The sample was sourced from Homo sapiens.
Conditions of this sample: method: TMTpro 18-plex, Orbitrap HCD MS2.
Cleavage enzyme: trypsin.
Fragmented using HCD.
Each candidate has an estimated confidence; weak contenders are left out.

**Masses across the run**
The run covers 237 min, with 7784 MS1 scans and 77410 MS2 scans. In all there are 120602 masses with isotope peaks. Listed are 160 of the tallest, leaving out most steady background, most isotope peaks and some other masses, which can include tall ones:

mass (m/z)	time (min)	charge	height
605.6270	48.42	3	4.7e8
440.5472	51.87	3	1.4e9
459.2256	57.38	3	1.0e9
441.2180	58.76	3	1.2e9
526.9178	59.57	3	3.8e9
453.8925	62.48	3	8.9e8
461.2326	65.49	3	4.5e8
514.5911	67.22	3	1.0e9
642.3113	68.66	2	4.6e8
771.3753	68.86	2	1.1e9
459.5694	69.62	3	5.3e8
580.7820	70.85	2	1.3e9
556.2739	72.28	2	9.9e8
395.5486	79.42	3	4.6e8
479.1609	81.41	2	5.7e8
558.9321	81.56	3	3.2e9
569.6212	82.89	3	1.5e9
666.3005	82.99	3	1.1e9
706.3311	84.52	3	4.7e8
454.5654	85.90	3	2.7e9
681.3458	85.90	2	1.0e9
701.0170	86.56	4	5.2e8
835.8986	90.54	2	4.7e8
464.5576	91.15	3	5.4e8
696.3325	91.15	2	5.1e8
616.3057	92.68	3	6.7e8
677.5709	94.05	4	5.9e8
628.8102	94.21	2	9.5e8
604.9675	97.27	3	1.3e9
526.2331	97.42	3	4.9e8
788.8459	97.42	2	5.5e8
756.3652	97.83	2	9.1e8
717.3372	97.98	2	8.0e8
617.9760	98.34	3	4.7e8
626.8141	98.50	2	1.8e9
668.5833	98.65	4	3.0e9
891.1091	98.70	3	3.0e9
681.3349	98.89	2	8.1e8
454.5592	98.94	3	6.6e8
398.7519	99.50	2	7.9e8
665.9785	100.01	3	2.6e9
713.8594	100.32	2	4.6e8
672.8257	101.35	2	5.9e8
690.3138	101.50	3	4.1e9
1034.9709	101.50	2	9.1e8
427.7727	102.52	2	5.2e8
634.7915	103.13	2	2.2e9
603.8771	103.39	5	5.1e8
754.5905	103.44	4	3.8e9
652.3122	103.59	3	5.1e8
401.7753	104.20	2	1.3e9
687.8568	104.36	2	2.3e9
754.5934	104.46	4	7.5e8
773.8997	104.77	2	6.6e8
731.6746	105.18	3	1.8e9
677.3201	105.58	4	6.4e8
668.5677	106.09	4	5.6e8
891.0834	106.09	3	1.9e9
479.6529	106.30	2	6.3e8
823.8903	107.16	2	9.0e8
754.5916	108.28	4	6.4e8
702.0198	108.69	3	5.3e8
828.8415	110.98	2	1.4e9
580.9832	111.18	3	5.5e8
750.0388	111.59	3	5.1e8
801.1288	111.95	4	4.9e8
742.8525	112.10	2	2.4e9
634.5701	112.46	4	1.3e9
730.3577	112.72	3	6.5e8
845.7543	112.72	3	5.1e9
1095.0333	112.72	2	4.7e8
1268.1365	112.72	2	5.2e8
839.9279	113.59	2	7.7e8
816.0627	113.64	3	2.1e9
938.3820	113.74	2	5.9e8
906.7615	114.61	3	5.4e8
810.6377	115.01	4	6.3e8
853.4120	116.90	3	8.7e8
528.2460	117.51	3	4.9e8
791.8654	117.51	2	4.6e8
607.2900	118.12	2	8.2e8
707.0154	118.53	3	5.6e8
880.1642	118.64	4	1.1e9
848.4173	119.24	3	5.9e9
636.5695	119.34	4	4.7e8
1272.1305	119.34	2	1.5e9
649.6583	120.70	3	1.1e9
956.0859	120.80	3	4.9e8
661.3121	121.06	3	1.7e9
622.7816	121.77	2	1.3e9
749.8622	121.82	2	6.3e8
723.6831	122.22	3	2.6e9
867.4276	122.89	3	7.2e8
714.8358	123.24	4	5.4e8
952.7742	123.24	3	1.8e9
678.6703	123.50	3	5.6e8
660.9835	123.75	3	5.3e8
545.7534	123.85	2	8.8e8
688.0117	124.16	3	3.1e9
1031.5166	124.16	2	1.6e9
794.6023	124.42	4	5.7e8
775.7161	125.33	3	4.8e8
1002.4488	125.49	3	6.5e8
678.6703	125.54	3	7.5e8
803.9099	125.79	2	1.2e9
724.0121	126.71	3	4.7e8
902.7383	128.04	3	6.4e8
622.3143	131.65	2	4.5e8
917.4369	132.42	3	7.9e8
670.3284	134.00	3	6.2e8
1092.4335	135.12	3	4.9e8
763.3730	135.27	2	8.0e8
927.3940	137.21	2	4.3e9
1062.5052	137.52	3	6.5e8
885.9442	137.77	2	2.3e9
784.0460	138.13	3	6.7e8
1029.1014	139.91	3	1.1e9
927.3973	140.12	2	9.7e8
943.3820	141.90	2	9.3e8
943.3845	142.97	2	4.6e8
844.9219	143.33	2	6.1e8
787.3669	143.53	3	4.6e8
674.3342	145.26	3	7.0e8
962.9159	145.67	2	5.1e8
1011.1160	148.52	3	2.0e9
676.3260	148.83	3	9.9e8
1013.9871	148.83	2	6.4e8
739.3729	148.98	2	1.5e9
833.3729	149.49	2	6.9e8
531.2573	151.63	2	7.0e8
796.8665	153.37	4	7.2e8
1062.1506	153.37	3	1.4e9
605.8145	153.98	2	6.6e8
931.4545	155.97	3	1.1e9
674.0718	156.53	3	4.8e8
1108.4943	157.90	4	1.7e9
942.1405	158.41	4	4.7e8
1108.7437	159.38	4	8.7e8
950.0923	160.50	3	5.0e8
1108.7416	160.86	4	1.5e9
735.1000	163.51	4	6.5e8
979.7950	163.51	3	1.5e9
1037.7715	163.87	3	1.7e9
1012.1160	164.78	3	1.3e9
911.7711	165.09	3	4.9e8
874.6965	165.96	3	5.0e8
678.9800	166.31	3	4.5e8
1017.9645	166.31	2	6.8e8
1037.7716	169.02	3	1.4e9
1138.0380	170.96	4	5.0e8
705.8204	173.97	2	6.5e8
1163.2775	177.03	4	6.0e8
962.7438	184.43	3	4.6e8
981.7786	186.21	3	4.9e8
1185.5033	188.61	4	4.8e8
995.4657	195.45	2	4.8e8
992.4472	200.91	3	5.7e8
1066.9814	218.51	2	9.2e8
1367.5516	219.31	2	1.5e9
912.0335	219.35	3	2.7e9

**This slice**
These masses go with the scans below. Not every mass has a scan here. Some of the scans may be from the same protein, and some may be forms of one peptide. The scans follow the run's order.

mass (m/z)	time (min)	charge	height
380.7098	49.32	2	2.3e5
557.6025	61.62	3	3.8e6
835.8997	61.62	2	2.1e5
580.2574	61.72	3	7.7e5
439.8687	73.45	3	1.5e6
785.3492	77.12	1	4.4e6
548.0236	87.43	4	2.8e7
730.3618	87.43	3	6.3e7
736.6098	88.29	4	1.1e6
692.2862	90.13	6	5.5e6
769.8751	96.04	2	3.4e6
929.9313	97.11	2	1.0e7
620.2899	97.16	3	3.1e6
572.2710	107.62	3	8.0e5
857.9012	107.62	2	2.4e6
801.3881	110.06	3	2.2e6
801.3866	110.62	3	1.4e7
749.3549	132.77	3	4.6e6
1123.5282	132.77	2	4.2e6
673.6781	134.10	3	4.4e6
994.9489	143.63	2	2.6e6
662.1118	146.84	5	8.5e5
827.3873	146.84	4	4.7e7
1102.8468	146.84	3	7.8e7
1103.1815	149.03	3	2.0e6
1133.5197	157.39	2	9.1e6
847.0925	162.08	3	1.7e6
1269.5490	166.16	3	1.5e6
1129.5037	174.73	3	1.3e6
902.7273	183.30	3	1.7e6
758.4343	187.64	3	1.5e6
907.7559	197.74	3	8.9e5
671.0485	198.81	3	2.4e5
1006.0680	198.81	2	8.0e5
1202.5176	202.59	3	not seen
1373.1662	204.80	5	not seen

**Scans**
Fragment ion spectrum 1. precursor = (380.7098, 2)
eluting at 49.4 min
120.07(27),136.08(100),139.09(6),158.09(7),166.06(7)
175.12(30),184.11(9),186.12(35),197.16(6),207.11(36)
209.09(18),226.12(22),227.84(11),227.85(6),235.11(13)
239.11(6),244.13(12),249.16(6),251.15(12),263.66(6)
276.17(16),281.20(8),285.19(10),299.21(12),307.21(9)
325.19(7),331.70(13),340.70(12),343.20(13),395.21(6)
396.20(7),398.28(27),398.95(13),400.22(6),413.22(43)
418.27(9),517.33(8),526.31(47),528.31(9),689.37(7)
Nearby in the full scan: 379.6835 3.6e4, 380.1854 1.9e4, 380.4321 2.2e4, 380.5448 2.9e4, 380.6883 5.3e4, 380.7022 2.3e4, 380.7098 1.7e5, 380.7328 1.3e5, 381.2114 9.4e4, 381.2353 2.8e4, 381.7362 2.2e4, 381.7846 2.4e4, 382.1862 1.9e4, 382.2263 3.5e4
Proposed peptides: no peptide assigned

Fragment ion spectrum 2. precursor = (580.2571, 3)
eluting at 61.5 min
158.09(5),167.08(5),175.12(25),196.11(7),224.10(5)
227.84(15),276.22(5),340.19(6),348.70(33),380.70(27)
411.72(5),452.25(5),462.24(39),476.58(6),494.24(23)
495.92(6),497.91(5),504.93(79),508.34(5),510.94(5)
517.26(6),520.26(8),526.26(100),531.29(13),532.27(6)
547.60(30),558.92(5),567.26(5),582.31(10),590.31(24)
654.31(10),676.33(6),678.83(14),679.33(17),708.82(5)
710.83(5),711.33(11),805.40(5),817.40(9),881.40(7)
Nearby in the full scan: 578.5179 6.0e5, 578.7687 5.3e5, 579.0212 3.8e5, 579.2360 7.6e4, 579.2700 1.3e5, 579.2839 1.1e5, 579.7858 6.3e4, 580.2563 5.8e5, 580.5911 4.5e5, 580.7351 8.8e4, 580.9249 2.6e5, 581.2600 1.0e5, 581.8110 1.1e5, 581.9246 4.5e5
Proposed peptides:
- [TMTpro]-M[Oxidation]SDTGS[Phospho]PGM[Oxidation]QRR (confidence 55%)
- [TMTpro]-M[Oxidation]SDT[Phospho]GSPGM[Oxidation]QRR (confidence 10%)
- none of these (confidence 35%)
Annotation (top candidate):
158.09	y1-NH3
175.12	y1
348.70	y6-CH4SO^2+
380.70	y6^2+
452.25	b1
494.24	y9-H3PO4^2+
547.60	prec-H3PO4^3+
558.92	prec-CH4SO^3+
590.31	b3-CH4SO
654.31	b3
881.40	b6-H3PO4

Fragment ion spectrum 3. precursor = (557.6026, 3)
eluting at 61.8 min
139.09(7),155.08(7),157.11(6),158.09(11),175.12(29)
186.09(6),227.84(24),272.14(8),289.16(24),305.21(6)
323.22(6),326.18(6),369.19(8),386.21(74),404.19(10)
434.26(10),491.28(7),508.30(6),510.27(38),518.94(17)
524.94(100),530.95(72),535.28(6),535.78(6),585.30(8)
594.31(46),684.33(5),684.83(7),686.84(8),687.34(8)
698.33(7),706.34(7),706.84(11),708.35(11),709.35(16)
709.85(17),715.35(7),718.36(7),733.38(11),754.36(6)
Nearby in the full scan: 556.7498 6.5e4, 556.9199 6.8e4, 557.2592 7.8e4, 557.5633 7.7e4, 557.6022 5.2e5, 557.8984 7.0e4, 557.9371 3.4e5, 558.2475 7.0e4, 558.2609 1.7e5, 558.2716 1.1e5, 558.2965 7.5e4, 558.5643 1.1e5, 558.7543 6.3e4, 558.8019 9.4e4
Proposed peptides:
- [TMTpro]-EGQGGAGRTS[Phospho]PGGR (confidence 85%)
- none of these (confidence 15%)
Annotation:
155.08	internal PG
157.11	y1-H2O
158.09	y1-NH3
175.12	y1
186.09	internal GQ
272.14	y3-NH3
289.16	y3
305.21	tag ion
369.19	y4-NH3
386.21	y4
434.26	b1
491.28	b2
524.94	prec-H3PO4^3+
594.31	b10-H3PO4^2+
733.38	b5

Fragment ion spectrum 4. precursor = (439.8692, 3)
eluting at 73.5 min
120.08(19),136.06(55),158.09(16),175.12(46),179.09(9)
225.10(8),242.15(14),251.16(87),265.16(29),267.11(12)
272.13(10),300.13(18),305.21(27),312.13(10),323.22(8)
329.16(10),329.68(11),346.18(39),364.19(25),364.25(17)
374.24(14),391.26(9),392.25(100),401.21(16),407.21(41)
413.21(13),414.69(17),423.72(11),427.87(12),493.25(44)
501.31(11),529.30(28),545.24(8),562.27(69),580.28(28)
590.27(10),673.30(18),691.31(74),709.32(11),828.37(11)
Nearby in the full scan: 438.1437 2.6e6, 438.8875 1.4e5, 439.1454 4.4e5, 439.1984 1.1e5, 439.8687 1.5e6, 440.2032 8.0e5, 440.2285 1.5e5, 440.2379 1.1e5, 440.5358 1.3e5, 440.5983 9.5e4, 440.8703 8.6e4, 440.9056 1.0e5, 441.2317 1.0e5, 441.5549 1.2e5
Proposed peptides:
- [TMTpro]-SHES[Phospho]FGNR (confidence 99%)
Annotation:
120.08	imm(F)
158.09	y1-NH3
175.12	y1
265.16	b2^2+
267.11	internal HE
272.13	y2-NH3
305.21	tag ion
329.16	y3-NH3
329.68	b3^2+
346.18	y3
364.19	b4-H3PO4^2+
364.25	a1
392.25	b1
407.21	prec-H3PO4^3+
414.69	y7-H3PO4^2+
493.25	y4
501.31	a2
529.30	b2
562.27	y5-H3PO4
691.31	y6-H3PO4
828.37	y7-H3PO4

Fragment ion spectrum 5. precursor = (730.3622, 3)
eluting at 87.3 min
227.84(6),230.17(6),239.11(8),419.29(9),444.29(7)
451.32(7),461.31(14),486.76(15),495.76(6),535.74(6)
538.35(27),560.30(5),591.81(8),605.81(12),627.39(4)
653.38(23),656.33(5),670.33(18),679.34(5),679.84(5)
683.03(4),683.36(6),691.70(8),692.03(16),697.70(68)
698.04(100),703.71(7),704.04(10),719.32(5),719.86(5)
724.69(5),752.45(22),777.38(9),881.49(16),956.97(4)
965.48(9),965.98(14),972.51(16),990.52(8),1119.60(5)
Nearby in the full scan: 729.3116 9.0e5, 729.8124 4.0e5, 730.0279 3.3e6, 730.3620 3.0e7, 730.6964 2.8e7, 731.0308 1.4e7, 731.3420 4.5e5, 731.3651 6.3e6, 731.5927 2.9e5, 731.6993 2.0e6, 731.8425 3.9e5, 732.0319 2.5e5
Proposed peptides:
- [TMTpro]-RPS[Phospho]TEDTHEVDSK[TMTpro] (confidence 80%)
- [TMTpro]-RPST[Phospho]EDTHEVDSK[TMTpro] (confidence 20%)
Annotation (top candidate):
239.11	internal TH
451.32	y1
461.31	b1
486.76	b6-H3PO4^2+
535.74	b6^2+
538.35	y2
560.30	y7^2+
605.81	b8-H3PO4^2+
627.39	b3-H3PO4
653.38	y3
670.33	b9-H3PO4^2+
697.70	prec-H3PO4^3+
698.04	prec-H3PO4^3+ M+1
719.32	b9^2+
719.86	b10-H3PO4^2+
724.69	prec-NH3^3+
752.45	y4
777.38	b11-H3PO4^2+
881.49	y5
972.51	b6-H3PO4
1119.60	y7

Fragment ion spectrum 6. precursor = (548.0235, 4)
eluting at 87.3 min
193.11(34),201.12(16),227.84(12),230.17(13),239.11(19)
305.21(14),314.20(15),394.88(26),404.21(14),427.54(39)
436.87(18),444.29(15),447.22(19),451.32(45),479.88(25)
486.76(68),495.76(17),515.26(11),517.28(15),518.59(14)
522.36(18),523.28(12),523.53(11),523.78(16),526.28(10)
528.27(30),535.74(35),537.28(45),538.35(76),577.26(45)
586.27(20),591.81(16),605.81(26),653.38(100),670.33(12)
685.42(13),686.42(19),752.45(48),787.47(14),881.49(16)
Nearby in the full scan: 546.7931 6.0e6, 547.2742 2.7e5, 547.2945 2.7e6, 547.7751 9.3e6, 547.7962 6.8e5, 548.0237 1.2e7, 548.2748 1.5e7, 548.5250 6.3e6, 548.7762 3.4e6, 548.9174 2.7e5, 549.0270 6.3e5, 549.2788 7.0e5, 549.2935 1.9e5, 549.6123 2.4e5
Proposed peptides:
- [TMTpro]-RPS[Phospho]TEDTHEVDSK[TMTpro] (confidence 90%)
- [TMTpro]-RPST[Phospho]EDTHEVDSK[TMTpro] (confidence 5%)
Annotation (top candidate):
239.11	internal TH
305.21	tag ion
314.20	b3-H3PO4^2+
436.87	b8^3+
451.32	y1
479.88	b9^3+
486.76	b6-H3PO4^2+
523.53	prec-H3PO4^4+
523.78	prec-H3PO4^4+ M+1
535.74	b6^2+
537.28	b7-H3PO4^2+
538.35	y2
577.26	b7-H2O^2+
586.27	b7^2+
605.81	b8-H3PO4^2+
653.38	y3
670.33	b9-H3PO4^2+
752.45	y4
881.49	y5

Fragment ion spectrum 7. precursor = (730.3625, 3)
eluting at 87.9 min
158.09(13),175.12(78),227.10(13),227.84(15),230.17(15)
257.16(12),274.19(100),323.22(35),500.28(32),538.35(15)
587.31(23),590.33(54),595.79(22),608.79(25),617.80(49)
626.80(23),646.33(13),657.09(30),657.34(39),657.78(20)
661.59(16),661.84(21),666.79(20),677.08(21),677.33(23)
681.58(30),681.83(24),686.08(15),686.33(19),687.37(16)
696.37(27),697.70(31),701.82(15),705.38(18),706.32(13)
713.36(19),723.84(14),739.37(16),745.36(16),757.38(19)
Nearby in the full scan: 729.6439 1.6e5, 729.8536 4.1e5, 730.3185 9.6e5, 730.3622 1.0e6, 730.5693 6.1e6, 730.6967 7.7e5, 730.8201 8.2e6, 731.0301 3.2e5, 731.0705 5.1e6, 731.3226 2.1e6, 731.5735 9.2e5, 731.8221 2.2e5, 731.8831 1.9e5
Proposed peptides:
- [TMTpro]-RPS[Phospho]TEDTHEVDSK[TMTpro] (confidence 30%)
- [TMTpro]-RPST[Phospho]EDTHEVDSK[TMTpro] (confidence 15%)
- [TMTpro]-RPSTEDT[Phospho]HEVDSK[TMTpro] (confidence 10%)
- none of these (confidence 45%)
Annotation (top candidate):
538.35	y2
697.70	prec-H3PO4^3+

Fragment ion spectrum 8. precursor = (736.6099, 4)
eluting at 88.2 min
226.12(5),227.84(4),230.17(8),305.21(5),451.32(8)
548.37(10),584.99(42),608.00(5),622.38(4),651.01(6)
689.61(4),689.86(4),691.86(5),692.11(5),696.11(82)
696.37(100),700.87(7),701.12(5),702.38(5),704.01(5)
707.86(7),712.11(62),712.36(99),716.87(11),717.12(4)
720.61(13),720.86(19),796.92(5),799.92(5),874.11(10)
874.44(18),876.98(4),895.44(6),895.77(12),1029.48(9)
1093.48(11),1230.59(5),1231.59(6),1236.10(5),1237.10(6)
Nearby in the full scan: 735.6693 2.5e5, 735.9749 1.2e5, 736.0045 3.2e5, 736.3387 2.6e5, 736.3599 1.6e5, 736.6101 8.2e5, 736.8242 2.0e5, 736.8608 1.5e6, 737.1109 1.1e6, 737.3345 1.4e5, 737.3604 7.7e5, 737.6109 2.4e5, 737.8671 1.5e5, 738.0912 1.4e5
Proposed peptides:
- [TMTpro]-M[Oxidation]GQEEES[Phospho]PPREERPQQSPK[TMTpro] (confidence 55%)
- none of these (confidence 45%)
Annotation:
305.21	tag ion
451.32	y1
548.37	y2
584.99	y12^3+
702.38	b4-CH4SO
712.11	prec-H3PO4^4+
712.36	prec-H3PO4^4+ M+1
720.61	prec-CH4SO^4+
720.86	prec-CH4SO^4+ M+1
876.98	y12^2+
1093.48	b7-H3PO4

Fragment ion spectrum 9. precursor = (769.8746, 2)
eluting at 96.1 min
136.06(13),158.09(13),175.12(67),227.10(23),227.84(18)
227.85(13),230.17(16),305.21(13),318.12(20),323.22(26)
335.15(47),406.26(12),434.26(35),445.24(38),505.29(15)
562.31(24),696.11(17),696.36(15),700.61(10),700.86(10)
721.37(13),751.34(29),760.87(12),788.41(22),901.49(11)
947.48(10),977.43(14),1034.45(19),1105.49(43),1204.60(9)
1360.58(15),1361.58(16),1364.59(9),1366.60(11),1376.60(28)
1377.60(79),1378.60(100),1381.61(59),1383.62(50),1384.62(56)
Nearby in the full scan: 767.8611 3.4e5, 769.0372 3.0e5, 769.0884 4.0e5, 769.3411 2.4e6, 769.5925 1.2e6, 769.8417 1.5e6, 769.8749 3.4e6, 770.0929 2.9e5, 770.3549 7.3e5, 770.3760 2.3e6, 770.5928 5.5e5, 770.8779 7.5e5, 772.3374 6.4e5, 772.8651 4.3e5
Proposed peptides:
- [TMTpro]-EAGPELSSEC[Carbamidomethyl]R (confidence 99%)
Annotation:
158.09	y1-NH3
175.12	y1
305.21	tag ion
318.12	y2-NH3
335.15	y2
406.26	a1
434.26	b1
505.29	b2
562.31	b3
751.34	y6
760.87	prec-H2O^2+
788.41	b5
901.49	b6
977.43	y8
1034.45	y9
1105.49	y10
1204.60	b9

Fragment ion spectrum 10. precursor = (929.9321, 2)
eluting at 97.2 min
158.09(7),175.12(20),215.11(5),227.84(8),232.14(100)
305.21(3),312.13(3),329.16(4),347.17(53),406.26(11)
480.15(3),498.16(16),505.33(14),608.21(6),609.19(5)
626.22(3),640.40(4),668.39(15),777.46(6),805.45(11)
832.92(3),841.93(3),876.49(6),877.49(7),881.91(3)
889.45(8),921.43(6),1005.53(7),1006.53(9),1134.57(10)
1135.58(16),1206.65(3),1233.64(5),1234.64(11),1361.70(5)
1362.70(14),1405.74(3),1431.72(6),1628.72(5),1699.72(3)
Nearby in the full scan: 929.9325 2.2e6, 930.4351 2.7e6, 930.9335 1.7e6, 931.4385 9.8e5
Proposed peptides:
- [TMTpro]-TVYHAEEVQC[Trioxidation]DGR (confidence 90%)
Annotation:
158.09	y1-NH3
175.12	y1
215.11	y2-NH3
232.14	y2
305.21	tag ion
329.16	y3-H2O
347.17	y3
406.26	b1
480.15	y4-H2O
498.16	y4
505.33	b2
608.21	y5-H2O
609.19	y5-NH3
626.22	y5
640.40	a3
668.39	b3
777.46	a4
805.45	b4
876.49	b5
1005.53	b6
1134.57	b7
1233.64	b8
1361.70	b9

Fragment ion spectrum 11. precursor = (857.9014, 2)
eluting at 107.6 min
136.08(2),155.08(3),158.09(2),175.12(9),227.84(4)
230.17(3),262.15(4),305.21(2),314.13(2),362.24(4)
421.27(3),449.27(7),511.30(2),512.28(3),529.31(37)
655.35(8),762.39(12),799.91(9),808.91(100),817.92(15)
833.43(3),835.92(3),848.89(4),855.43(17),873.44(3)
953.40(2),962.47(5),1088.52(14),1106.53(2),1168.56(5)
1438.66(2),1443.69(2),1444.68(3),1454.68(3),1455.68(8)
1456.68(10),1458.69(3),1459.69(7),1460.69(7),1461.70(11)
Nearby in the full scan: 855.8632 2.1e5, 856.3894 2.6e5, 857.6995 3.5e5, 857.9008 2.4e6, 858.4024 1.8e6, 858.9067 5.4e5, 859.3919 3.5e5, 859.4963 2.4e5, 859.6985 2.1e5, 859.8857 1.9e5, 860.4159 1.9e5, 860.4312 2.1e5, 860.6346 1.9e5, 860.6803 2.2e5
Proposed peptides:
- [TMTpro]-GSPTDAEGS[Phospho]PGLSR (confidence 99%)
Annotation:
155.08	internal PG
158.09	y1-NH3
175.12	y1
262.15	y2
305.21	tag ion
314.13	internal PTD
362.24	b1
421.27	a2
449.27	b2
511.30	y5-H2O
512.28	y5-NH3
529.31	y5
655.35	y7-H3PO4
762.39	b5
808.91	prec-H3PO4^2+
833.43	b6
848.89	prec-H2O^2+
855.43	y9-H3PO4
953.40	y9
962.47	b7
1088.52	b9-H3PO4
1168.56	y12-H3PO4

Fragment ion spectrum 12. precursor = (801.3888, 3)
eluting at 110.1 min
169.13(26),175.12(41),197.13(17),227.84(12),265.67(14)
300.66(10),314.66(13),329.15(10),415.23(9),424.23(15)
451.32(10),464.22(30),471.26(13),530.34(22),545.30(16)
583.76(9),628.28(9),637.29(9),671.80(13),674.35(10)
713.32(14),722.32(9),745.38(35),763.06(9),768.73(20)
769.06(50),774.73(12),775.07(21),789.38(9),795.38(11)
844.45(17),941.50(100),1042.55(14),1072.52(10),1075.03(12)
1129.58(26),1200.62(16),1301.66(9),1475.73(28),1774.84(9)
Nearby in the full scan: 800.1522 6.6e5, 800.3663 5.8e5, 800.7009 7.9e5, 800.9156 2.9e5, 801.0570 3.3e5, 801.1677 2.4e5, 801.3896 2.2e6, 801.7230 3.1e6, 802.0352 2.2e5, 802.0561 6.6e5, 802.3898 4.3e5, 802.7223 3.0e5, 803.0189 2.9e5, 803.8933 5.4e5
Proposed peptides:
- [TMTpro]-RS[Phospho]PSDSSTASTPVAEQIER (confidence 99%)
Annotation:
169.13	internal PV-CO
175.12	y1
197.13	internal PV
265.67	b2-H3PO4^2+
314.66	b2^2+
329.15	internal AEQ
415.23	b5-H3PO4^2+
464.22	b5^2+
471.26	y8^2+
530.34	b2-H3PO4
545.30	y4
628.28	b9-H2O^2+
637.29	b9^2+
671.80	b10-H2O^2+
674.35	y5
722.32	b11-H2O^2+
745.38	y6
768.73	prec-H3PO4^3+
769.06	prec-H3PO4^3+ M+1
795.38	prec-H2O^3+
844.45	y7
941.50	y8
1042.55	y9
1129.58	y10
1200.62	y11
1301.66	y12
1475.73	y14
1774.84	y17

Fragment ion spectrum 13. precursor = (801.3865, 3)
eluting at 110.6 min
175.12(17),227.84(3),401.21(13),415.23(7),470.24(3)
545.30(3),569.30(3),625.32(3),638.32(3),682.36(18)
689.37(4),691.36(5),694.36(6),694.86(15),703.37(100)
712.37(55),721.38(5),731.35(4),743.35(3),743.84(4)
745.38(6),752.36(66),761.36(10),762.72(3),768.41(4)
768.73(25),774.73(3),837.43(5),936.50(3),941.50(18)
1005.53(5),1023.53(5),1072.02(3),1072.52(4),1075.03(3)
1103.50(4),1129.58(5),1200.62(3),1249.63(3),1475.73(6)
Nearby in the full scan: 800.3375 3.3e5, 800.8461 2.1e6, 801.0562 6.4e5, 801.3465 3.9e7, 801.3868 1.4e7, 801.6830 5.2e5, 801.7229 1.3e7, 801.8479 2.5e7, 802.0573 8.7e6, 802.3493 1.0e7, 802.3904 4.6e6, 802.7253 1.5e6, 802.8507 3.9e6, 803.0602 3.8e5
Same precursor as scan 12. Shared peaks include scan 12's y1, y4, y6, y8, y10, y11 and y14.
Proposed peptides:
- [TMTpro]-RS[Phospho]PSDSSTASTPVAEQIER (confidence 65%)
- [TMTpro]-RSPS[Phospho]DSSTASTPVAEQIER (confidence 25%)
Annotation (top candidate):
175.12	y1
415.23	b5-H3PO4^2+
545.30	y4
694.86	y13^2+
745.38	y6
768.73	prec-H3PO4^3+
941.50	y8
1129.58	y10
1200.62	y11
1475.73	y14

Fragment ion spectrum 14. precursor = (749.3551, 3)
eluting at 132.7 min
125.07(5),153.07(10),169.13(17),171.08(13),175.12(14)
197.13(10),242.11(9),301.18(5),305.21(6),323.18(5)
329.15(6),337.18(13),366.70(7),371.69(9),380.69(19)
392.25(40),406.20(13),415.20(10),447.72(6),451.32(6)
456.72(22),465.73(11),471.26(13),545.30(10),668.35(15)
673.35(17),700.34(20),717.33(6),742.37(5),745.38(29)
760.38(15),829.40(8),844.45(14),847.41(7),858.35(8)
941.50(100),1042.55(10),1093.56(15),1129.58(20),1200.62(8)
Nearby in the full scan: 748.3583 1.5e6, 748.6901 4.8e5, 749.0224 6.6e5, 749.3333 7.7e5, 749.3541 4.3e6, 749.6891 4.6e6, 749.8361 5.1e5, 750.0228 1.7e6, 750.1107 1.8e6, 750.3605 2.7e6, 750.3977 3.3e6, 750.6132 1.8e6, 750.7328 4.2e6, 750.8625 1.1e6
Compared with scan 12, this peptide measures about 156.10 Da lighter. Recurring here: scan 12's y4, y6, y7, y8, y8^2+, y9, y10 and y11.
Proposed peptides:
- [TMTpro]-SPS[Phospho]DSSTASTPVAEQIER (confidence 90%)
- [TMTpro]-S[Phospho]PSDSSTASTPVAEQIER (confidence 5%)
Annotation (top candidate):
169.13	internal PV-CO
175.12	y1
197.13	internal PV
305.21	tag ion
329.15	internal AEQ
392.25	b1
471.26	y8^2+
545.30	y4
673.35	b4-H3PO4
745.38	y6
760.38	b5-H3PO4
844.45	y7
847.41	b6-H3PO4
858.35	b5
941.50	y8
1042.55	y9
1129.58	y10
1200.62	y11

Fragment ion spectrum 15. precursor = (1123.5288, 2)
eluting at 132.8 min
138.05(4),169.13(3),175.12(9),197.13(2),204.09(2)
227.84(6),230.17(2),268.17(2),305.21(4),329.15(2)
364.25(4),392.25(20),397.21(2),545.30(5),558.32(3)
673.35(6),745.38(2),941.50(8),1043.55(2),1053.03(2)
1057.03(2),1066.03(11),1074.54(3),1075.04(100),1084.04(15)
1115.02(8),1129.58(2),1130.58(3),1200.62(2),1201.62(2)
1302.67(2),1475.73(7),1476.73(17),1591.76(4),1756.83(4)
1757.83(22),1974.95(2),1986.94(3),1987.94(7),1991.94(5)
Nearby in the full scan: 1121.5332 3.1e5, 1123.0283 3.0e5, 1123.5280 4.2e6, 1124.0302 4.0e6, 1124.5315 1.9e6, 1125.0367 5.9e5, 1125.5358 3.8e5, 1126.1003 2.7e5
The same neutral mass as scan 14, in a different charge state and at about the same time. Recurring here: scan 14's b1, y1, y4, y6, y8, y10 and y11.
Proposed peptides:
- [TMTpro]-SPS[Phospho]DSSTASTPVAEQIER (confidence 95%)
Annotation:
175.12	y1
268.17	internal PVA
305.21	tag ion
329.15	internal AEQ
364.25	a1
392.25	b1
397.21	internal PVAE
545.30	y4
558.32	b3-H3PO4
673.35	b4-H3PO4
745.38	y6
941.50	y8
1074.54	prec-H3PO4^2+
1115.02	prec-NH3^2+
1129.58	y10
1130.58	y10 M+1
1200.62	y11
1201.62	y11 M+1
1475.73	y14
1756.83	y17-H3PO4

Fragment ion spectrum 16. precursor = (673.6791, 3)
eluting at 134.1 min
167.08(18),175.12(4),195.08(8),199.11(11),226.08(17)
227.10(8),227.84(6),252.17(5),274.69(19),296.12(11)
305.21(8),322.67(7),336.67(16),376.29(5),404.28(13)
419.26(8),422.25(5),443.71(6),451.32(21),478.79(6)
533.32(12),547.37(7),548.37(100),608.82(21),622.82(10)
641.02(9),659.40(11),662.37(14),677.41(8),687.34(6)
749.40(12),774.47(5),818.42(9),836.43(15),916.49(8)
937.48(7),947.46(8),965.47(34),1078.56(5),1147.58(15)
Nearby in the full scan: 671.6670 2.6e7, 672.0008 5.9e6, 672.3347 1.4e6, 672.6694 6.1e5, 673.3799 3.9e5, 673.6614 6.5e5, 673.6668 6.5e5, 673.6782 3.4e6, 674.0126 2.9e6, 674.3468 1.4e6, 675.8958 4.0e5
Proposed peptides:
- [TMTpro]-VEESSEIS[Phospho]PEPK[TMTpro] (confidence 99%)
Annotation:
199.11	internal PE-CO
227.10	internal PE
274.69	y2^2+
305.21	tag ion
376.29	a1
404.28	b1
422.25	y5-H3PO4^2+
451.32	y1
478.79	y6-H3PO4^2+
533.32	b2
548.37	y2
641.02	prec-H3PO4^3+
659.40	y3-H2O
662.37	b3
677.41	y3
749.40	b4
774.47	y4
818.42	b5-H2O
836.43	b5
937.48	a6
947.46	b6-H2O
965.47	b6
1078.56	b7
1147.58	b8-H3PO4

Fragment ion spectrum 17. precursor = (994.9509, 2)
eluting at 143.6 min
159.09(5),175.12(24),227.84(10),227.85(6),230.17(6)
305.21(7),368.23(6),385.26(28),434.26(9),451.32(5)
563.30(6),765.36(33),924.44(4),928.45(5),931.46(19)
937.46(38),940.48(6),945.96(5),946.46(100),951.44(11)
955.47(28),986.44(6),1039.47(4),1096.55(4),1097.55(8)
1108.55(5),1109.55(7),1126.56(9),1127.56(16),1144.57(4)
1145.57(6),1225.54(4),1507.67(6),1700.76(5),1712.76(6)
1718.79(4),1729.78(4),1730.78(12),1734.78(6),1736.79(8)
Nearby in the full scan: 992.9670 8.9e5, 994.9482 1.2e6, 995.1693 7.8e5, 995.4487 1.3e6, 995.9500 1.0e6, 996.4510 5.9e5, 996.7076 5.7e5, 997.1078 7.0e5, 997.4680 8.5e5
Proposed peptides:
- [TMTpro]-EESDWPASGSSS[Phospho]PLR (confidence 55%)
- [TMTpro]-EESDWPAS[Phospho]GSSSPLR (confidence 15%)
- [TMTpro]-EESDWPASGS[Phospho]SSPLR (confidence 10%)
- [TMTpro]-EESDWPASGSS[Phospho]SPLR (confidence 10%)
Annotation (top candidate):
159.09	imm(W)
175.12	y1
305.21	tag ion
368.23	y3-NH3
385.26	y3
434.26	b1
563.30	b2
765.36	b4
940.48	y10-H3PO4
945.96	prec-H3PO4^2+
951.44	b5
1126.56	y11-H3PO4

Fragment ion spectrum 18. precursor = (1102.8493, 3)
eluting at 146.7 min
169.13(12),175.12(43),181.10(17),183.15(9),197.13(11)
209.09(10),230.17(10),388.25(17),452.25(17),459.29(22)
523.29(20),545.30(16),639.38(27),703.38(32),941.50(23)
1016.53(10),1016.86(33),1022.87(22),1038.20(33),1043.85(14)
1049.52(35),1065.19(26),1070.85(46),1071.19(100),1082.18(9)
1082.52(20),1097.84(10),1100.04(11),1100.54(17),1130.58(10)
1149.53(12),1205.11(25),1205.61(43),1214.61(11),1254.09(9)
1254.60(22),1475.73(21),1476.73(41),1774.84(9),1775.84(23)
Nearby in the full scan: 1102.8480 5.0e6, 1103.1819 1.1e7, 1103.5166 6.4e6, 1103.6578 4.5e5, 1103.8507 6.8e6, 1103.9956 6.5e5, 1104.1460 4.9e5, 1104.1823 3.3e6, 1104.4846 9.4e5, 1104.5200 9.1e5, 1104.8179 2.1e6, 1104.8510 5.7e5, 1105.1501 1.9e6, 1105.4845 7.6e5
Relative to scan 12, the neutral mass is about 904.38 Da heavier. Shared peaks include that scan's y1, y4, y8, y14 and y17.
Proposed peptides:
- [TMTpro]-M[Oxidation]APT[Phospho]PIPTRS[Phospho]PSDSSTASTPVAEQIER (confidence 75%)
- [TMTpro]-M[Oxidation]APT[Phospho]PIPT[Phospho]RSPSDSSTASTPVAEQIER (confidence 5%)
- none of these (confidence 20%)
Annotation (top candidate):
175.12	y1
452.25	b1
459.29	b2-CH4SO
523.29	b2
545.30	y4
703.38	b4-H3PO4
941.50	y8
1475.73	y14
1774.84	y17

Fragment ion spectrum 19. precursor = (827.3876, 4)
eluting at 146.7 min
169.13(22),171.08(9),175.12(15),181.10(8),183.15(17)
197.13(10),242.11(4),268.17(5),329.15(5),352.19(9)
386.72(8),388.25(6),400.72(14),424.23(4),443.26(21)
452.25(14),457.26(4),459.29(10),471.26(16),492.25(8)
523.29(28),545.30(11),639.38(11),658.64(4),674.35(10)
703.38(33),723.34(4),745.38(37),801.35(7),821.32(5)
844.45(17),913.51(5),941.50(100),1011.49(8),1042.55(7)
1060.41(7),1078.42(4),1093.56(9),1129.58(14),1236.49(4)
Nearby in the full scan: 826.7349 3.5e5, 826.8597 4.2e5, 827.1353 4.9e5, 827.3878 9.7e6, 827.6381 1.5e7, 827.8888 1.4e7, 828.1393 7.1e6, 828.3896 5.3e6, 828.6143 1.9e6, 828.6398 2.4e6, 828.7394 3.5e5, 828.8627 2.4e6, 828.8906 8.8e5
Proposed peptides:
- [TMTpro]-M[Oxidation]APT[Phospho]PIPTRS[Phospho]PSDSSTASTPVAEQIER (confidence 40%)
- [TMTpro]-M[Oxidation]APT[Phospho]PIPTRSPSDSS[Phospho]TASTPVAEQIER (confidence 10%)
- [TMTpro]-M[Oxidation]APT[Phospho]PIPTRSPSDS[Phospho]STASTPVAEQIER (confidence 10%)
- [TMTpro]-M[Oxidation]APT[Phospho]PIPTRSPS[Phospho]DSSTASTPVAEQIER (confidence 10%)
- none of these (confidence 30%)
Annotation (top candidate):
169.13	internal PV-CO
175.12	y1
197.13	internal PV
268.17	internal PVA
329.15	internal AEQ
452.25	b1
459.29	b2-CH4SO
471.26	y8^2+
523.29	b2
545.30	y4
674.35	y5
703.38	b4-H3PO4
745.38	y6
801.35	b4
844.45	y7
913.51	b6-H3PO4
941.50	y8
1011.49	b6
1042.55	y9
1129.58	y10

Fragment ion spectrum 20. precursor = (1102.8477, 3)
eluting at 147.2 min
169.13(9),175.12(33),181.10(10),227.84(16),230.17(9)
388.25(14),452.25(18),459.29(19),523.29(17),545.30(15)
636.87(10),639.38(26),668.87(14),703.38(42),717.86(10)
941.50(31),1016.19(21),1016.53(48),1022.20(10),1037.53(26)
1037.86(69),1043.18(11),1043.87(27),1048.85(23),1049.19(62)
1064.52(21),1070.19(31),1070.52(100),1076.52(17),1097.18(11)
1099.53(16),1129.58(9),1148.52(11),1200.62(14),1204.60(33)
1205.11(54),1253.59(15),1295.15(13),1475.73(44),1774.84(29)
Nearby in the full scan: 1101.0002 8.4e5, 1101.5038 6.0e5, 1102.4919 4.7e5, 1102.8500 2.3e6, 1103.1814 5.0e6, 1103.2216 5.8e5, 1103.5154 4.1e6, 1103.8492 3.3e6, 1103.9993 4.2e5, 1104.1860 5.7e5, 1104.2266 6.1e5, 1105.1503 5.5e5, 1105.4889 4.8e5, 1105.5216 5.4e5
Compared with scan 12, the neutral mass is about 904.38 Da heavier. Recurring here: that scan's y1, y4, y8, y10, y11, y14 and y17.
Proposed peptides:
- [TMTpro]-M[Oxidation]APT[Phospho]PIPTRS[Phospho]PSDSSTASTPVAEQIER (confidence 85%)
- none of these (confidence 15%)
Annotation:
175.12	y1
452.25	b1
459.29	b2-CH4SO
523.29	b2
545.30	y4
703.38	b4-H3PO4
717.86	b10-H3PO4^2+
941.50	y8
1070.19	prec-H3PO4^3+
1070.52	prec-H3PO4^3+ M+1
1097.18	prec-NH3^3+
1099.53	y21-H3PO4^2+
1129.58	y10
1148.52	y21^2+
1200.62	y11
1204.60	y23-H3PO4^2+
1205.11	y23-H3PO4^2+ M+1
1253.59	y23^2+
1475.73	y14
1774.84	y17

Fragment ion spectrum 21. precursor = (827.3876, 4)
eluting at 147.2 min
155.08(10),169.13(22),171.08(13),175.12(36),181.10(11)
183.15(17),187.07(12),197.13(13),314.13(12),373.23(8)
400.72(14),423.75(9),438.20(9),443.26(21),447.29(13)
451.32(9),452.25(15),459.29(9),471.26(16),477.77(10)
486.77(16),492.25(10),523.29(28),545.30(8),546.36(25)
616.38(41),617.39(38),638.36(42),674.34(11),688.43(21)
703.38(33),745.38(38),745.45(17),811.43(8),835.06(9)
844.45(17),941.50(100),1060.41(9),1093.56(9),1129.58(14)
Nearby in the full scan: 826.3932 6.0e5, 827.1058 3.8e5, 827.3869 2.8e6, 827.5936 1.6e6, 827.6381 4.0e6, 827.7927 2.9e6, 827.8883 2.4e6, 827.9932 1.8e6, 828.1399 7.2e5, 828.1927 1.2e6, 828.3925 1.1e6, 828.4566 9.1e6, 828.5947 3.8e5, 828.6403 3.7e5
Proposed peptides:
- [TMTpro]-M[Oxidation]APT[Phospho]PIPTRS[Phospho]PSDSSTASTPVAEQIER (confidence 40%)
- [TMTpro]-M[Oxidation]APT[Phospho]PIPTRSPSDS[Phospho]STASTPVAEQIER (confidence 10%)
- [TMTpro]-M[Oxidation]APT[Phospho]PIPTRSPSDSS[Phospho]TASTPVAEQIER (confidence 10%)
- [TMTpro]-M[Oxidation]APT[Phospho]PIPTRSPS[Phospho]DSSTASTPVAEQIER (confidence 10%)
- none of these (confidence 30%)
Annotation (top candidate):
169.13	internal PV-CO
175.12	y1
197.13	internal PV
452.25	b1
459.29	b2-CH4SO
471.26	y8^2+
523.29	b2
545.30	y4
674.34	y5
703.38	b4-H3PO4
745.38	y6
844.45	y7
941.50	y8
1129.58	y10

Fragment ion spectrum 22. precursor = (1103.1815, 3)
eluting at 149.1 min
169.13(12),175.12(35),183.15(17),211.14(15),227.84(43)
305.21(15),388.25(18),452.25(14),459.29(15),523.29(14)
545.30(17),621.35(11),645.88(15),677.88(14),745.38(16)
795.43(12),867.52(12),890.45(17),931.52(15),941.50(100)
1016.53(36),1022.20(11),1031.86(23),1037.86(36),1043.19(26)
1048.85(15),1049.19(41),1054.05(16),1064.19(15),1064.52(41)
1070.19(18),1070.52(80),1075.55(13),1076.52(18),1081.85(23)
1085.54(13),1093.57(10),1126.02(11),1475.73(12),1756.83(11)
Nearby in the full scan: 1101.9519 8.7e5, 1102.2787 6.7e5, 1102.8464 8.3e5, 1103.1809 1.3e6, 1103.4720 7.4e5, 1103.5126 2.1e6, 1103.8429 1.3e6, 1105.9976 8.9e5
Proposed peptides:
- [TMTpro]-M[Oxidation]APTPIPTRS[Phospho]PS[Phospho]DSSTASTPVAEQIER selected as M+1 (confidence 60%)
- [TMTpro]-M[Oxidation]APTPIPTRS[Phospho]PSDSSTAST[Phospho]PVAEQIER selected as M+1 (confidence 10%)
- none of these (confidence 30%)
Annotation (top candidate):
175.12	y1
305.21	tag ion
452.25	b1
459.29	b2-CH4SO
523.29	b2
545.30	y4
677.88	b10-H3PO4^2+
745.38	y6
867.52	b6-CH4SO
931.52	b6
941.50	y8
1070.19	prec-H3PO4^3+
1070.52	prec-H3PO4^3+ M+1
1475.73	y14
1756.83	y17-H3PO4

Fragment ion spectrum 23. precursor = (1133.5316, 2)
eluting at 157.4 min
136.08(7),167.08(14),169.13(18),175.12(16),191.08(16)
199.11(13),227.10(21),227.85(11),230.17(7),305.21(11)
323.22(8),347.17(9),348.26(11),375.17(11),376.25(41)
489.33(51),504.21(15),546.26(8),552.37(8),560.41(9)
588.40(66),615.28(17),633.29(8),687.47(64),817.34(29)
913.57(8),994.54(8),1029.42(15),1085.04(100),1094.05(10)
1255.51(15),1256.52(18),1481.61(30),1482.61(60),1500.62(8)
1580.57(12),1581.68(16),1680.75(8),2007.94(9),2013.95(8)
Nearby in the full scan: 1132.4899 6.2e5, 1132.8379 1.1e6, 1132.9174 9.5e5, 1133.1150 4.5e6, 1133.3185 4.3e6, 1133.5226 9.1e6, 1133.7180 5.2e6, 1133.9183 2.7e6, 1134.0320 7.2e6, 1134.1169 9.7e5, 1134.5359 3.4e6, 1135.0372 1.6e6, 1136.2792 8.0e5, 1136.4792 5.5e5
Proposed peptides:
- [TMTpro]-ALVVPEPEPDSDS[Phospho]NQER (confidence 60%)
- [TMTpro]-ALVVPEPEPDS[Phospho]DSNQER (confidence 40%)
Annotation (top candidate):
175.12	y1
199.11	internal PE-CO
227.10	internal PE
305.21	tag ion
348.26	a1
376.25	b1
489.33	b2
546.26	y4
560.41	a3
588.40	b3
615.28	y5-H3PO4
687.47	b4
817.34	y7-H3PO4
913.57	b6
1029.42	y9-H3PO4
1255.51	y11-H3PO4
1256.52	y11-H3PO4 M+1
1481.61	y13-H3PO4

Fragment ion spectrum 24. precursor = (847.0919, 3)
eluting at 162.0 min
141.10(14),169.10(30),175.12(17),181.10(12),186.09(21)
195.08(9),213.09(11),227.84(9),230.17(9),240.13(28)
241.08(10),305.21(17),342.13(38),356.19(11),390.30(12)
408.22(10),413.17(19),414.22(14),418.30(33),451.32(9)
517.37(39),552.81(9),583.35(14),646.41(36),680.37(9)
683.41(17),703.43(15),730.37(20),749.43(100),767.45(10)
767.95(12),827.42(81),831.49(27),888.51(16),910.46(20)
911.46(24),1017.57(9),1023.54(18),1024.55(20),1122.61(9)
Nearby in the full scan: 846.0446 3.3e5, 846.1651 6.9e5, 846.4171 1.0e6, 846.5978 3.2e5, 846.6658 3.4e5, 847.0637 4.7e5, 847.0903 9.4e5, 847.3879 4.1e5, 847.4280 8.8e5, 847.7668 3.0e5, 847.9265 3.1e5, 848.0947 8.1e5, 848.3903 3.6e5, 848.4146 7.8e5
Proposed peptides:
- [TMTpro]-IVEGQGQSSEVIT[Phospho]PPEEISR (confidence 99%)
Annotation:
175.12	y1
186.09	internal GQ
305.21	tag ion
390.30	a1
414.22	y7^2+
418.30	b1
517.37	b2
646.41	b3
703.43	b4
730.37	y6
827.42	y7
831.49	b5
888.51	b6
910.46	y8-H3PO4
1023.54	y9-H3PO4
1024.55	y9-H3PO4 M+1
1122.61	y10-H3PO4

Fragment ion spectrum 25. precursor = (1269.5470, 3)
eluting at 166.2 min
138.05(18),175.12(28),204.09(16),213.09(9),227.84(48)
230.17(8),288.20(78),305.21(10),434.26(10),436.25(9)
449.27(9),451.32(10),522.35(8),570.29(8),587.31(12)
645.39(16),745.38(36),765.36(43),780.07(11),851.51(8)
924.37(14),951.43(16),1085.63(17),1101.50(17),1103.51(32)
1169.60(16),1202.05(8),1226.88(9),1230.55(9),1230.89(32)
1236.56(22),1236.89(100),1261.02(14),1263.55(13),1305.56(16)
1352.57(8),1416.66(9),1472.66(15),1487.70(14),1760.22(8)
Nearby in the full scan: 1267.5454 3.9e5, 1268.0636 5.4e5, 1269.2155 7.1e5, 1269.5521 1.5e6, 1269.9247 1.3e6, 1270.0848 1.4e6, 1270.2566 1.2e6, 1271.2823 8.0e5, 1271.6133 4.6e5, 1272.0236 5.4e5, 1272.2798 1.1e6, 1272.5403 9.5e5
Proposed peptides:
- [TMTpro]-EESDWPASGSSS[Phospho]PLRGESAADSDGWDSAPSDLR selected as M+1 (confidence 55%)
- [TMTpro]-EESDWPAS[Phospho]GSSSPLRGESAADSDGWDSAPSDLR selected as M+1 (confidence 15%)
- [TMTpro]-EESDWPASGS[Phospho]SSPLRGESAADSDGWDSAPSDLR selected as M+1 (confidence 10%)
- [TMTpro]-EESDWPASGSS[Phospho]SPLRGESAADSDGWDSAPSDLR selected as M+1 (confidence 10%)
Annotation (top candidate):
175.12	y1
288.20	y2
305.21	tag ion
434.26	b1
570.29	y5-NH3
587.31	y5
745.38	y7
765.36	b4
951.43	b5
1101.50	y21^2+
1103.51	y10
1202.05	b21-H3PO4^2+
1236.56	prec-H3PO4^3+
1236.89	prec-H3PO4^3+ M+1
1263.55	prec-NH3^3+
1305.56	y12

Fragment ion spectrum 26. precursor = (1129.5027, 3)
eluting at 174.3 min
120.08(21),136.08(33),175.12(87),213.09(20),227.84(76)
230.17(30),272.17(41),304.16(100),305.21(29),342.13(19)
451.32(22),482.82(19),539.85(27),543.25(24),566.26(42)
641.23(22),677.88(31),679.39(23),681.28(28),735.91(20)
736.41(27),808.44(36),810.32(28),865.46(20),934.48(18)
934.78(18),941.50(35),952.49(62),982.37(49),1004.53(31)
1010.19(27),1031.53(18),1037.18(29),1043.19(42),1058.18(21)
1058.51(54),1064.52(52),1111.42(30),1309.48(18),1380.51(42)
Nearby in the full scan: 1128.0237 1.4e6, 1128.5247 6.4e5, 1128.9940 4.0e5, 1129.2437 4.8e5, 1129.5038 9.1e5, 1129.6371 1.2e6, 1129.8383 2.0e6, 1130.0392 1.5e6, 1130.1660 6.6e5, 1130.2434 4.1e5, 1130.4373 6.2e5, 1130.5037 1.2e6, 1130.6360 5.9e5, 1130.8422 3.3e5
Proposed peptides: unassigned

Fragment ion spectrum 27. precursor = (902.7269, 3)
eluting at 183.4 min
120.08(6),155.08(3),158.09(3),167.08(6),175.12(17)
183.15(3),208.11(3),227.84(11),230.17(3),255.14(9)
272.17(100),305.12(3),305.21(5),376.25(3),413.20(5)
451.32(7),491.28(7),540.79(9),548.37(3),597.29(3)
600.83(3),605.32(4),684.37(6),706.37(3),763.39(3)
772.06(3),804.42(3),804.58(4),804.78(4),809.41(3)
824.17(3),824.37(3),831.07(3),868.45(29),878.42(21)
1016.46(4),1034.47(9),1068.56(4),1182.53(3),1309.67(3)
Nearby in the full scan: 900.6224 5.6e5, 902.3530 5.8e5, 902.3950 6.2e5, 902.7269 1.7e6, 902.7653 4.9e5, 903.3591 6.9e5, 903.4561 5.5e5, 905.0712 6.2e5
Proposed peptides:
- [TMTpro]-ADGGTGDSS[Phospho]PS[Phospho]PGSSLPSPLSDPR selected as M+1 (confidence 75%)
- [TMTpro]-ADGGTGDS[Phospho]SPS[Phospho]PGSSLPSPLSDPR selected as M+1 (confidence 20%)
Annotation (top candidate):
155.08	internal PG
158.09	y1-NH3
175.12	y1
255.14	y2-NH3
272.17	y2
305.21	tag ion
376.25	b1
413.20	internal PLSD
491.28	b2
597.29	internal PSPLSD
605.32	b4
684.37	y6
706.37	b5
763.39	b6
868.45	y8
878.42	b7
1034.47	b9-H3PO4
1068.56	y10
1309.67	y13

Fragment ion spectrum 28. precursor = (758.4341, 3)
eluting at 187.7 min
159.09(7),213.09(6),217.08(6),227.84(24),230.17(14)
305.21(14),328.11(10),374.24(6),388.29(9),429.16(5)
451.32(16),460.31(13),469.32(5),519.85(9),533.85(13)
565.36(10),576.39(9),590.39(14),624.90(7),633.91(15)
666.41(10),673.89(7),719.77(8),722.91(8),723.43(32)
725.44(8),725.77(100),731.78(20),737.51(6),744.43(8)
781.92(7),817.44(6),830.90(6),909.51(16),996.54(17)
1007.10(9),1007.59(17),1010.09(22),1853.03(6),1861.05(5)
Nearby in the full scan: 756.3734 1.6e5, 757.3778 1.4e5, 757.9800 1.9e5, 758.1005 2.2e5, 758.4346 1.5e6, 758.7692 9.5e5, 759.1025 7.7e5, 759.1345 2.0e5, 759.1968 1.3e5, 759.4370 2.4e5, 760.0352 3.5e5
Proposed peptides:
- [TMTpro]-K[TMTpro]LS[Phospho]FLSWGTNK[TMTpro] (confidence 99%)
Annotation:
159.09	imm(W)
305.21	tag ion
451.32	y1
460.31	b3-H3PO4^2+
533.85	b4-H3PO4^2+
565.36	y2
590.39	b5-H3PO4^2+
633.91	b6-H3PO4^2+
666.41	y3
673.89	b6-H2O^2+
723.43	y4
725.77	prec-H3PO4^3+
737.51	b1
909.51	y5
996.54	y6

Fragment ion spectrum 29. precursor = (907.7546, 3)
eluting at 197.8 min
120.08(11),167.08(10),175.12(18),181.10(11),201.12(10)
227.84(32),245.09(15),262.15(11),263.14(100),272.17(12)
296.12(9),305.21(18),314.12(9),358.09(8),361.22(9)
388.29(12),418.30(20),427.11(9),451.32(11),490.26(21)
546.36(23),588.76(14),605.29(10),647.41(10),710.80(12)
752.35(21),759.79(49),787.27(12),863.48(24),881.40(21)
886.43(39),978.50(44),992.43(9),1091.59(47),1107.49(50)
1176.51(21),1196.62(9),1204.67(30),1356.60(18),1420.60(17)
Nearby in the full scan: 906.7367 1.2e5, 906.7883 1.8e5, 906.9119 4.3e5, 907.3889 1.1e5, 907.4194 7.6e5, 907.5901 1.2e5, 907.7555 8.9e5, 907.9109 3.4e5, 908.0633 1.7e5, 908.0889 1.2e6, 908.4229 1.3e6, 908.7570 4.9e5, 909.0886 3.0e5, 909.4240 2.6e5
Proposed peptides:
- [TMTpro]-LQTTDNLLPM[Oxidation]S[Phospho]PEEFDEVSR (confidence 90%)
Annotation:
120.08	imm(F)
175.12	y1
245.09	internal PM[Oxidation]
262.15	y2
305.21	tag ion
361.22	y3
418.30	b1
490.26	y4
546.36	b2
588.76	y10-H3PO4^2+
605.29	y5
647.41	b3
710.80	y12-H3PO4^2+
752.35	y6
759.79	y12^2+
863.48	b5
881.40	y7
992.43	y8-H2O
1107.49	y9
1176.51	y10-H3PO4
1420.60	y12-H3PO4

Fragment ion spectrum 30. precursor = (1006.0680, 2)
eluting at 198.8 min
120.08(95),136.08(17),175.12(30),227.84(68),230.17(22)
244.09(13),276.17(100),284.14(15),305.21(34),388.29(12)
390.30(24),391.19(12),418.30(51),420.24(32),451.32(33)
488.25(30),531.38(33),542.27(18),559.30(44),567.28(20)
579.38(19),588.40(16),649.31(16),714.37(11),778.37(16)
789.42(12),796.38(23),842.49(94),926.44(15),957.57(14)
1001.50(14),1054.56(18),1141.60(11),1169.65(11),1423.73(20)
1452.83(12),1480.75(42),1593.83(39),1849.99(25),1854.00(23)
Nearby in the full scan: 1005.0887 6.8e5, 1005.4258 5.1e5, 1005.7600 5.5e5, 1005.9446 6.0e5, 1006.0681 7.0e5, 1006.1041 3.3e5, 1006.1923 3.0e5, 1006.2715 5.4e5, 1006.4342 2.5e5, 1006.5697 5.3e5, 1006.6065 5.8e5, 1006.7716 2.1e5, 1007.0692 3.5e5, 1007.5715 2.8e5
Proposed peptides:
- [TMTpro]-LLGPNASPDGLIPWTR (confidence 99%)
Annotation:
175.12	y1
276.17	y2
284.14	internal PW
305.21	tag ion
390.30	a1
418.30	b1
531.38	b2
542.27	y4-NH3
559.30	y4
588.40	b3
842.49	y7
957.57	b7
1054.56	y9
1141.60	y10
1169.65	b9
1423.73	y13
1452.83	b12
1480.75	y14
1593.83	y15

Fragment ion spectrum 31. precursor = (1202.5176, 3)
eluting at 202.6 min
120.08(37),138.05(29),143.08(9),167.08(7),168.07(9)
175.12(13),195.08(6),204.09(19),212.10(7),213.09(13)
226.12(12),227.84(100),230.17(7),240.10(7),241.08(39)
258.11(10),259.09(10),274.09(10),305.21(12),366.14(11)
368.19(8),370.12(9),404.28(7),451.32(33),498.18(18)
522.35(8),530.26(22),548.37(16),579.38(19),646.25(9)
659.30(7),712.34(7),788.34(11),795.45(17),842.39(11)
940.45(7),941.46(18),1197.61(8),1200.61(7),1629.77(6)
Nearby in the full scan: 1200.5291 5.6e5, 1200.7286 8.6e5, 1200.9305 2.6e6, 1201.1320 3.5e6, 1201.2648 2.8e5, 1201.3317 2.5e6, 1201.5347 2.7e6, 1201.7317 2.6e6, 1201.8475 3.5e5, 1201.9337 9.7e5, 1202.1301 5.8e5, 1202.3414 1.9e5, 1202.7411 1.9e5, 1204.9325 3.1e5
Proposed peptides: no confident match

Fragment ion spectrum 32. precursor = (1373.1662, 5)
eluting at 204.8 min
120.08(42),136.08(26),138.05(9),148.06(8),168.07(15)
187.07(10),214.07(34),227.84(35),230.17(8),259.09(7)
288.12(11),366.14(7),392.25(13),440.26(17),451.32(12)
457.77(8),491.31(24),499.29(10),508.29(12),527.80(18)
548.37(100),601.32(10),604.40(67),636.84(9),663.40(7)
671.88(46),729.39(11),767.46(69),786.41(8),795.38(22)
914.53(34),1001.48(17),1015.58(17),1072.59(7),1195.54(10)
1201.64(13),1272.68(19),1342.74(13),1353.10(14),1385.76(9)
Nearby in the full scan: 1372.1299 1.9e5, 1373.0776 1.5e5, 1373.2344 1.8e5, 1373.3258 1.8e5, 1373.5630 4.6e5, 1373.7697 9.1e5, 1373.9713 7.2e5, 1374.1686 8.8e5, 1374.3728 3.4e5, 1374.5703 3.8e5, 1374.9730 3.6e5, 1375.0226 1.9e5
Proposed peptides: unidentified

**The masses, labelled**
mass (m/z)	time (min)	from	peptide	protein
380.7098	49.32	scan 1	unassigned	-
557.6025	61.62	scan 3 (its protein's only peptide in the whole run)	[TMTpro]-EGQGGAGRTS[Phospho]PGGR	BICD2 (rests on one peptide)
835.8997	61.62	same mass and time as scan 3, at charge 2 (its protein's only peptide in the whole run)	[TMTpro]-EGQGGAGRTS[Phospho]PGGR	BICD2 (rests on one peptide)
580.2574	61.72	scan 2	[TMTpro]-M[Oxidation]SDTGS[Phospho]PGM[Oxidation]QRR (uncertain)	KIF1B, if the peptide is right
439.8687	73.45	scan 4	[TMTpro]-SHES[Phospho]FGNR	TRPM7
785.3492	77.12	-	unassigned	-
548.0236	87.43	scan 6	[TMTpro]-RPS[Phospho]TEDTHEVDSK[TMTpro] (site uncertain)	TRPM7
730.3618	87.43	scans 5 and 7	[TMTpro]-RPS[Phospho]TEDTHEVDSK[TMTpro] (site uncertain)	TRPM7
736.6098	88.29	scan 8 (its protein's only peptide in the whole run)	[TMTpro]-M[Oxidation]GQEEES[Phospho]PPREERPQQSPK[TMTpro] (uncertain)	TTC31, if the peptide is right (rests on one peptide)
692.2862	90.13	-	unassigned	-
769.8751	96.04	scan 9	[TMTpro]-EAGPELSSEC[Carbamidomethyl]R	ARHGEF40
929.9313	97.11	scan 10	[TMTpro]-TVYHAEEVQC[Trioxidation]DGR	CSRP2
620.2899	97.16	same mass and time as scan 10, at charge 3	[TMTpro]-TVYHAEEVQC[Trioxidation]DGR	CSRP2
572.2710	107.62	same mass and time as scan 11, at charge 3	[TMTpro]-GSPTDAEGS[Phospho]PGLSR	ARHGEF40
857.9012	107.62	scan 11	[TMTpro]-GSPTDAEGS[Phospho]PGLSR	ARHGEF40
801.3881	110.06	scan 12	[TMTpro]-RS[Phospho]PSDSSTASTPVAEQIER	DBN1
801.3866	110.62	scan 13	[TMTpro]-RS[Phospho]PSDSSTASTPVAEQIER (site uncertain)	DBN1
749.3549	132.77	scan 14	[TMTpro]-SPS[Phospho]DSSTASTPVAEQIER (site uncertain)	DBN1
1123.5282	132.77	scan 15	[TMTpro]-SPS[Phospho]DSSTASTPVAEQIER	DBN1
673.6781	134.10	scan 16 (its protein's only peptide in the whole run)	[TMTpro]-VEESSEIS[Phospho]PEPK[TMTpro]	USP1 (rests on one peptide)
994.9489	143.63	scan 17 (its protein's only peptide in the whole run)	[TMTpro]-EESDWPASGSSS[Phospho]PLR (site uncertain)	PHF23 (rests on one peptide)
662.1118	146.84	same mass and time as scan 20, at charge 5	[TMTpro]-M[Oxidation]APT[Phospho]PIPTRS[Phospho]PSDSSTASTPVAEQIER	DBN1
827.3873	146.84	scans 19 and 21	[TMTpro]-M[Oxidation]APT[Phospho]PIPTRS[Phospho]PSDSSTASTPVAEQIER (only a guess)	DBN1, if the peptide is right
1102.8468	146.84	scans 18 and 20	[TMTpro]-M[Oxidation]APT[Phospho]PIPTRS[Phospho]PSDSSTASTPVAEQIER	DBN1
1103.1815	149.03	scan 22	[TMTpro]-M[Oxidation]APTPIPTRS[Phospho]PS[Phospho]DSSTASTPVAEQIER selected as M+1 (uncertain)	DBN1, if the peptide is right
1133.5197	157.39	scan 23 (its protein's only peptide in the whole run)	[TMTpro]-ALVVPEPEPDSDS[Phospho]NQER (site uncertain)	RNF20 (rests on one peptide)
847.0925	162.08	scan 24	[TMTpro]-IVEGQGQSSEVIT[Phospho]PPEEISR	KIF1B
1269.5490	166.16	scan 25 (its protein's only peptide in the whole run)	[TMTpro]-EESDWPASGSSS[Phospho]PLRGESAADSDGWDSAPSDLR selected as M+1 (site uncertain)	PHF23 (rests on one peptide)
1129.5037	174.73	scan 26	unassigned	-
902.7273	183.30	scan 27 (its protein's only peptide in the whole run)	[TMTpro]-ADGGTGDSS[Phospho]PS[Phospho]PGSSLPSPLSDPR selected as M+1 (site uncertain)	BICD2 (rests on one peptide)
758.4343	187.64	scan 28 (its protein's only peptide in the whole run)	[TMTpro]-K[TMTpro]LS[Phospho]FLSWGTNK[TMTpro]	RHPN2P1 (or a close relative) (rests on one peptide)
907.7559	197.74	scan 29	[TMTpro]-LQTTDNLLPM[Oxidation]S[Phospho]PEEFDEVSR	STAT1
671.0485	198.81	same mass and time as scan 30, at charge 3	[TMTpro]-LLGPNASPDGLIPWTR	STAT1
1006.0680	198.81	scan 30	[TMTpro]-LLGPNASPDGLIPWTR	STAT1
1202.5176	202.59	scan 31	unassigned	-
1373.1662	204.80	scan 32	unassigned	-

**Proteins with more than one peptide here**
- Scans 3 and 27: 2 peptides of Protein bicaudal D homolog 2 (BICD2, Q8TD16). These scans cover residues 559-572 and 598-621 of its 824 residues.
- Scans 4, 5 and 6: 2 peptides of Transient receptor potential cation channel subfamily M member 7 (TRPM7, Q96QT4). These scans cover residues 561-568 and 1502-1514 of its 1865 residues. Scan 7 may belong here too.
- Scans 9 and 11: 2 peptides of Rho guanine nucleotide exchange factor 40 (ARHGEF40, Q8TER5). These scans cover residues 254-267 and 1224-1234 of its 1519 residues.
- Scans 12, 13, 14, 15, 18 and 20: 3 peptides of Drebrin (DBN1, Q16643). These scans cover residues 328-354 of its 649 residues. Scans 19, 21 and 22 may belong here too.
- Scans 17 and 25: 2 peptides of PHD finger protein 23 (PHF23, Q9BUL5). These scans cover residues 53-85 of its 403 residues.
- Scans 29 and 30: 2 peptides of Signal transducer and activator of transcription 1-alpha/beta (STAT1, P42224). These scans cover residues 526-541 and 717-736 of its 750 residues.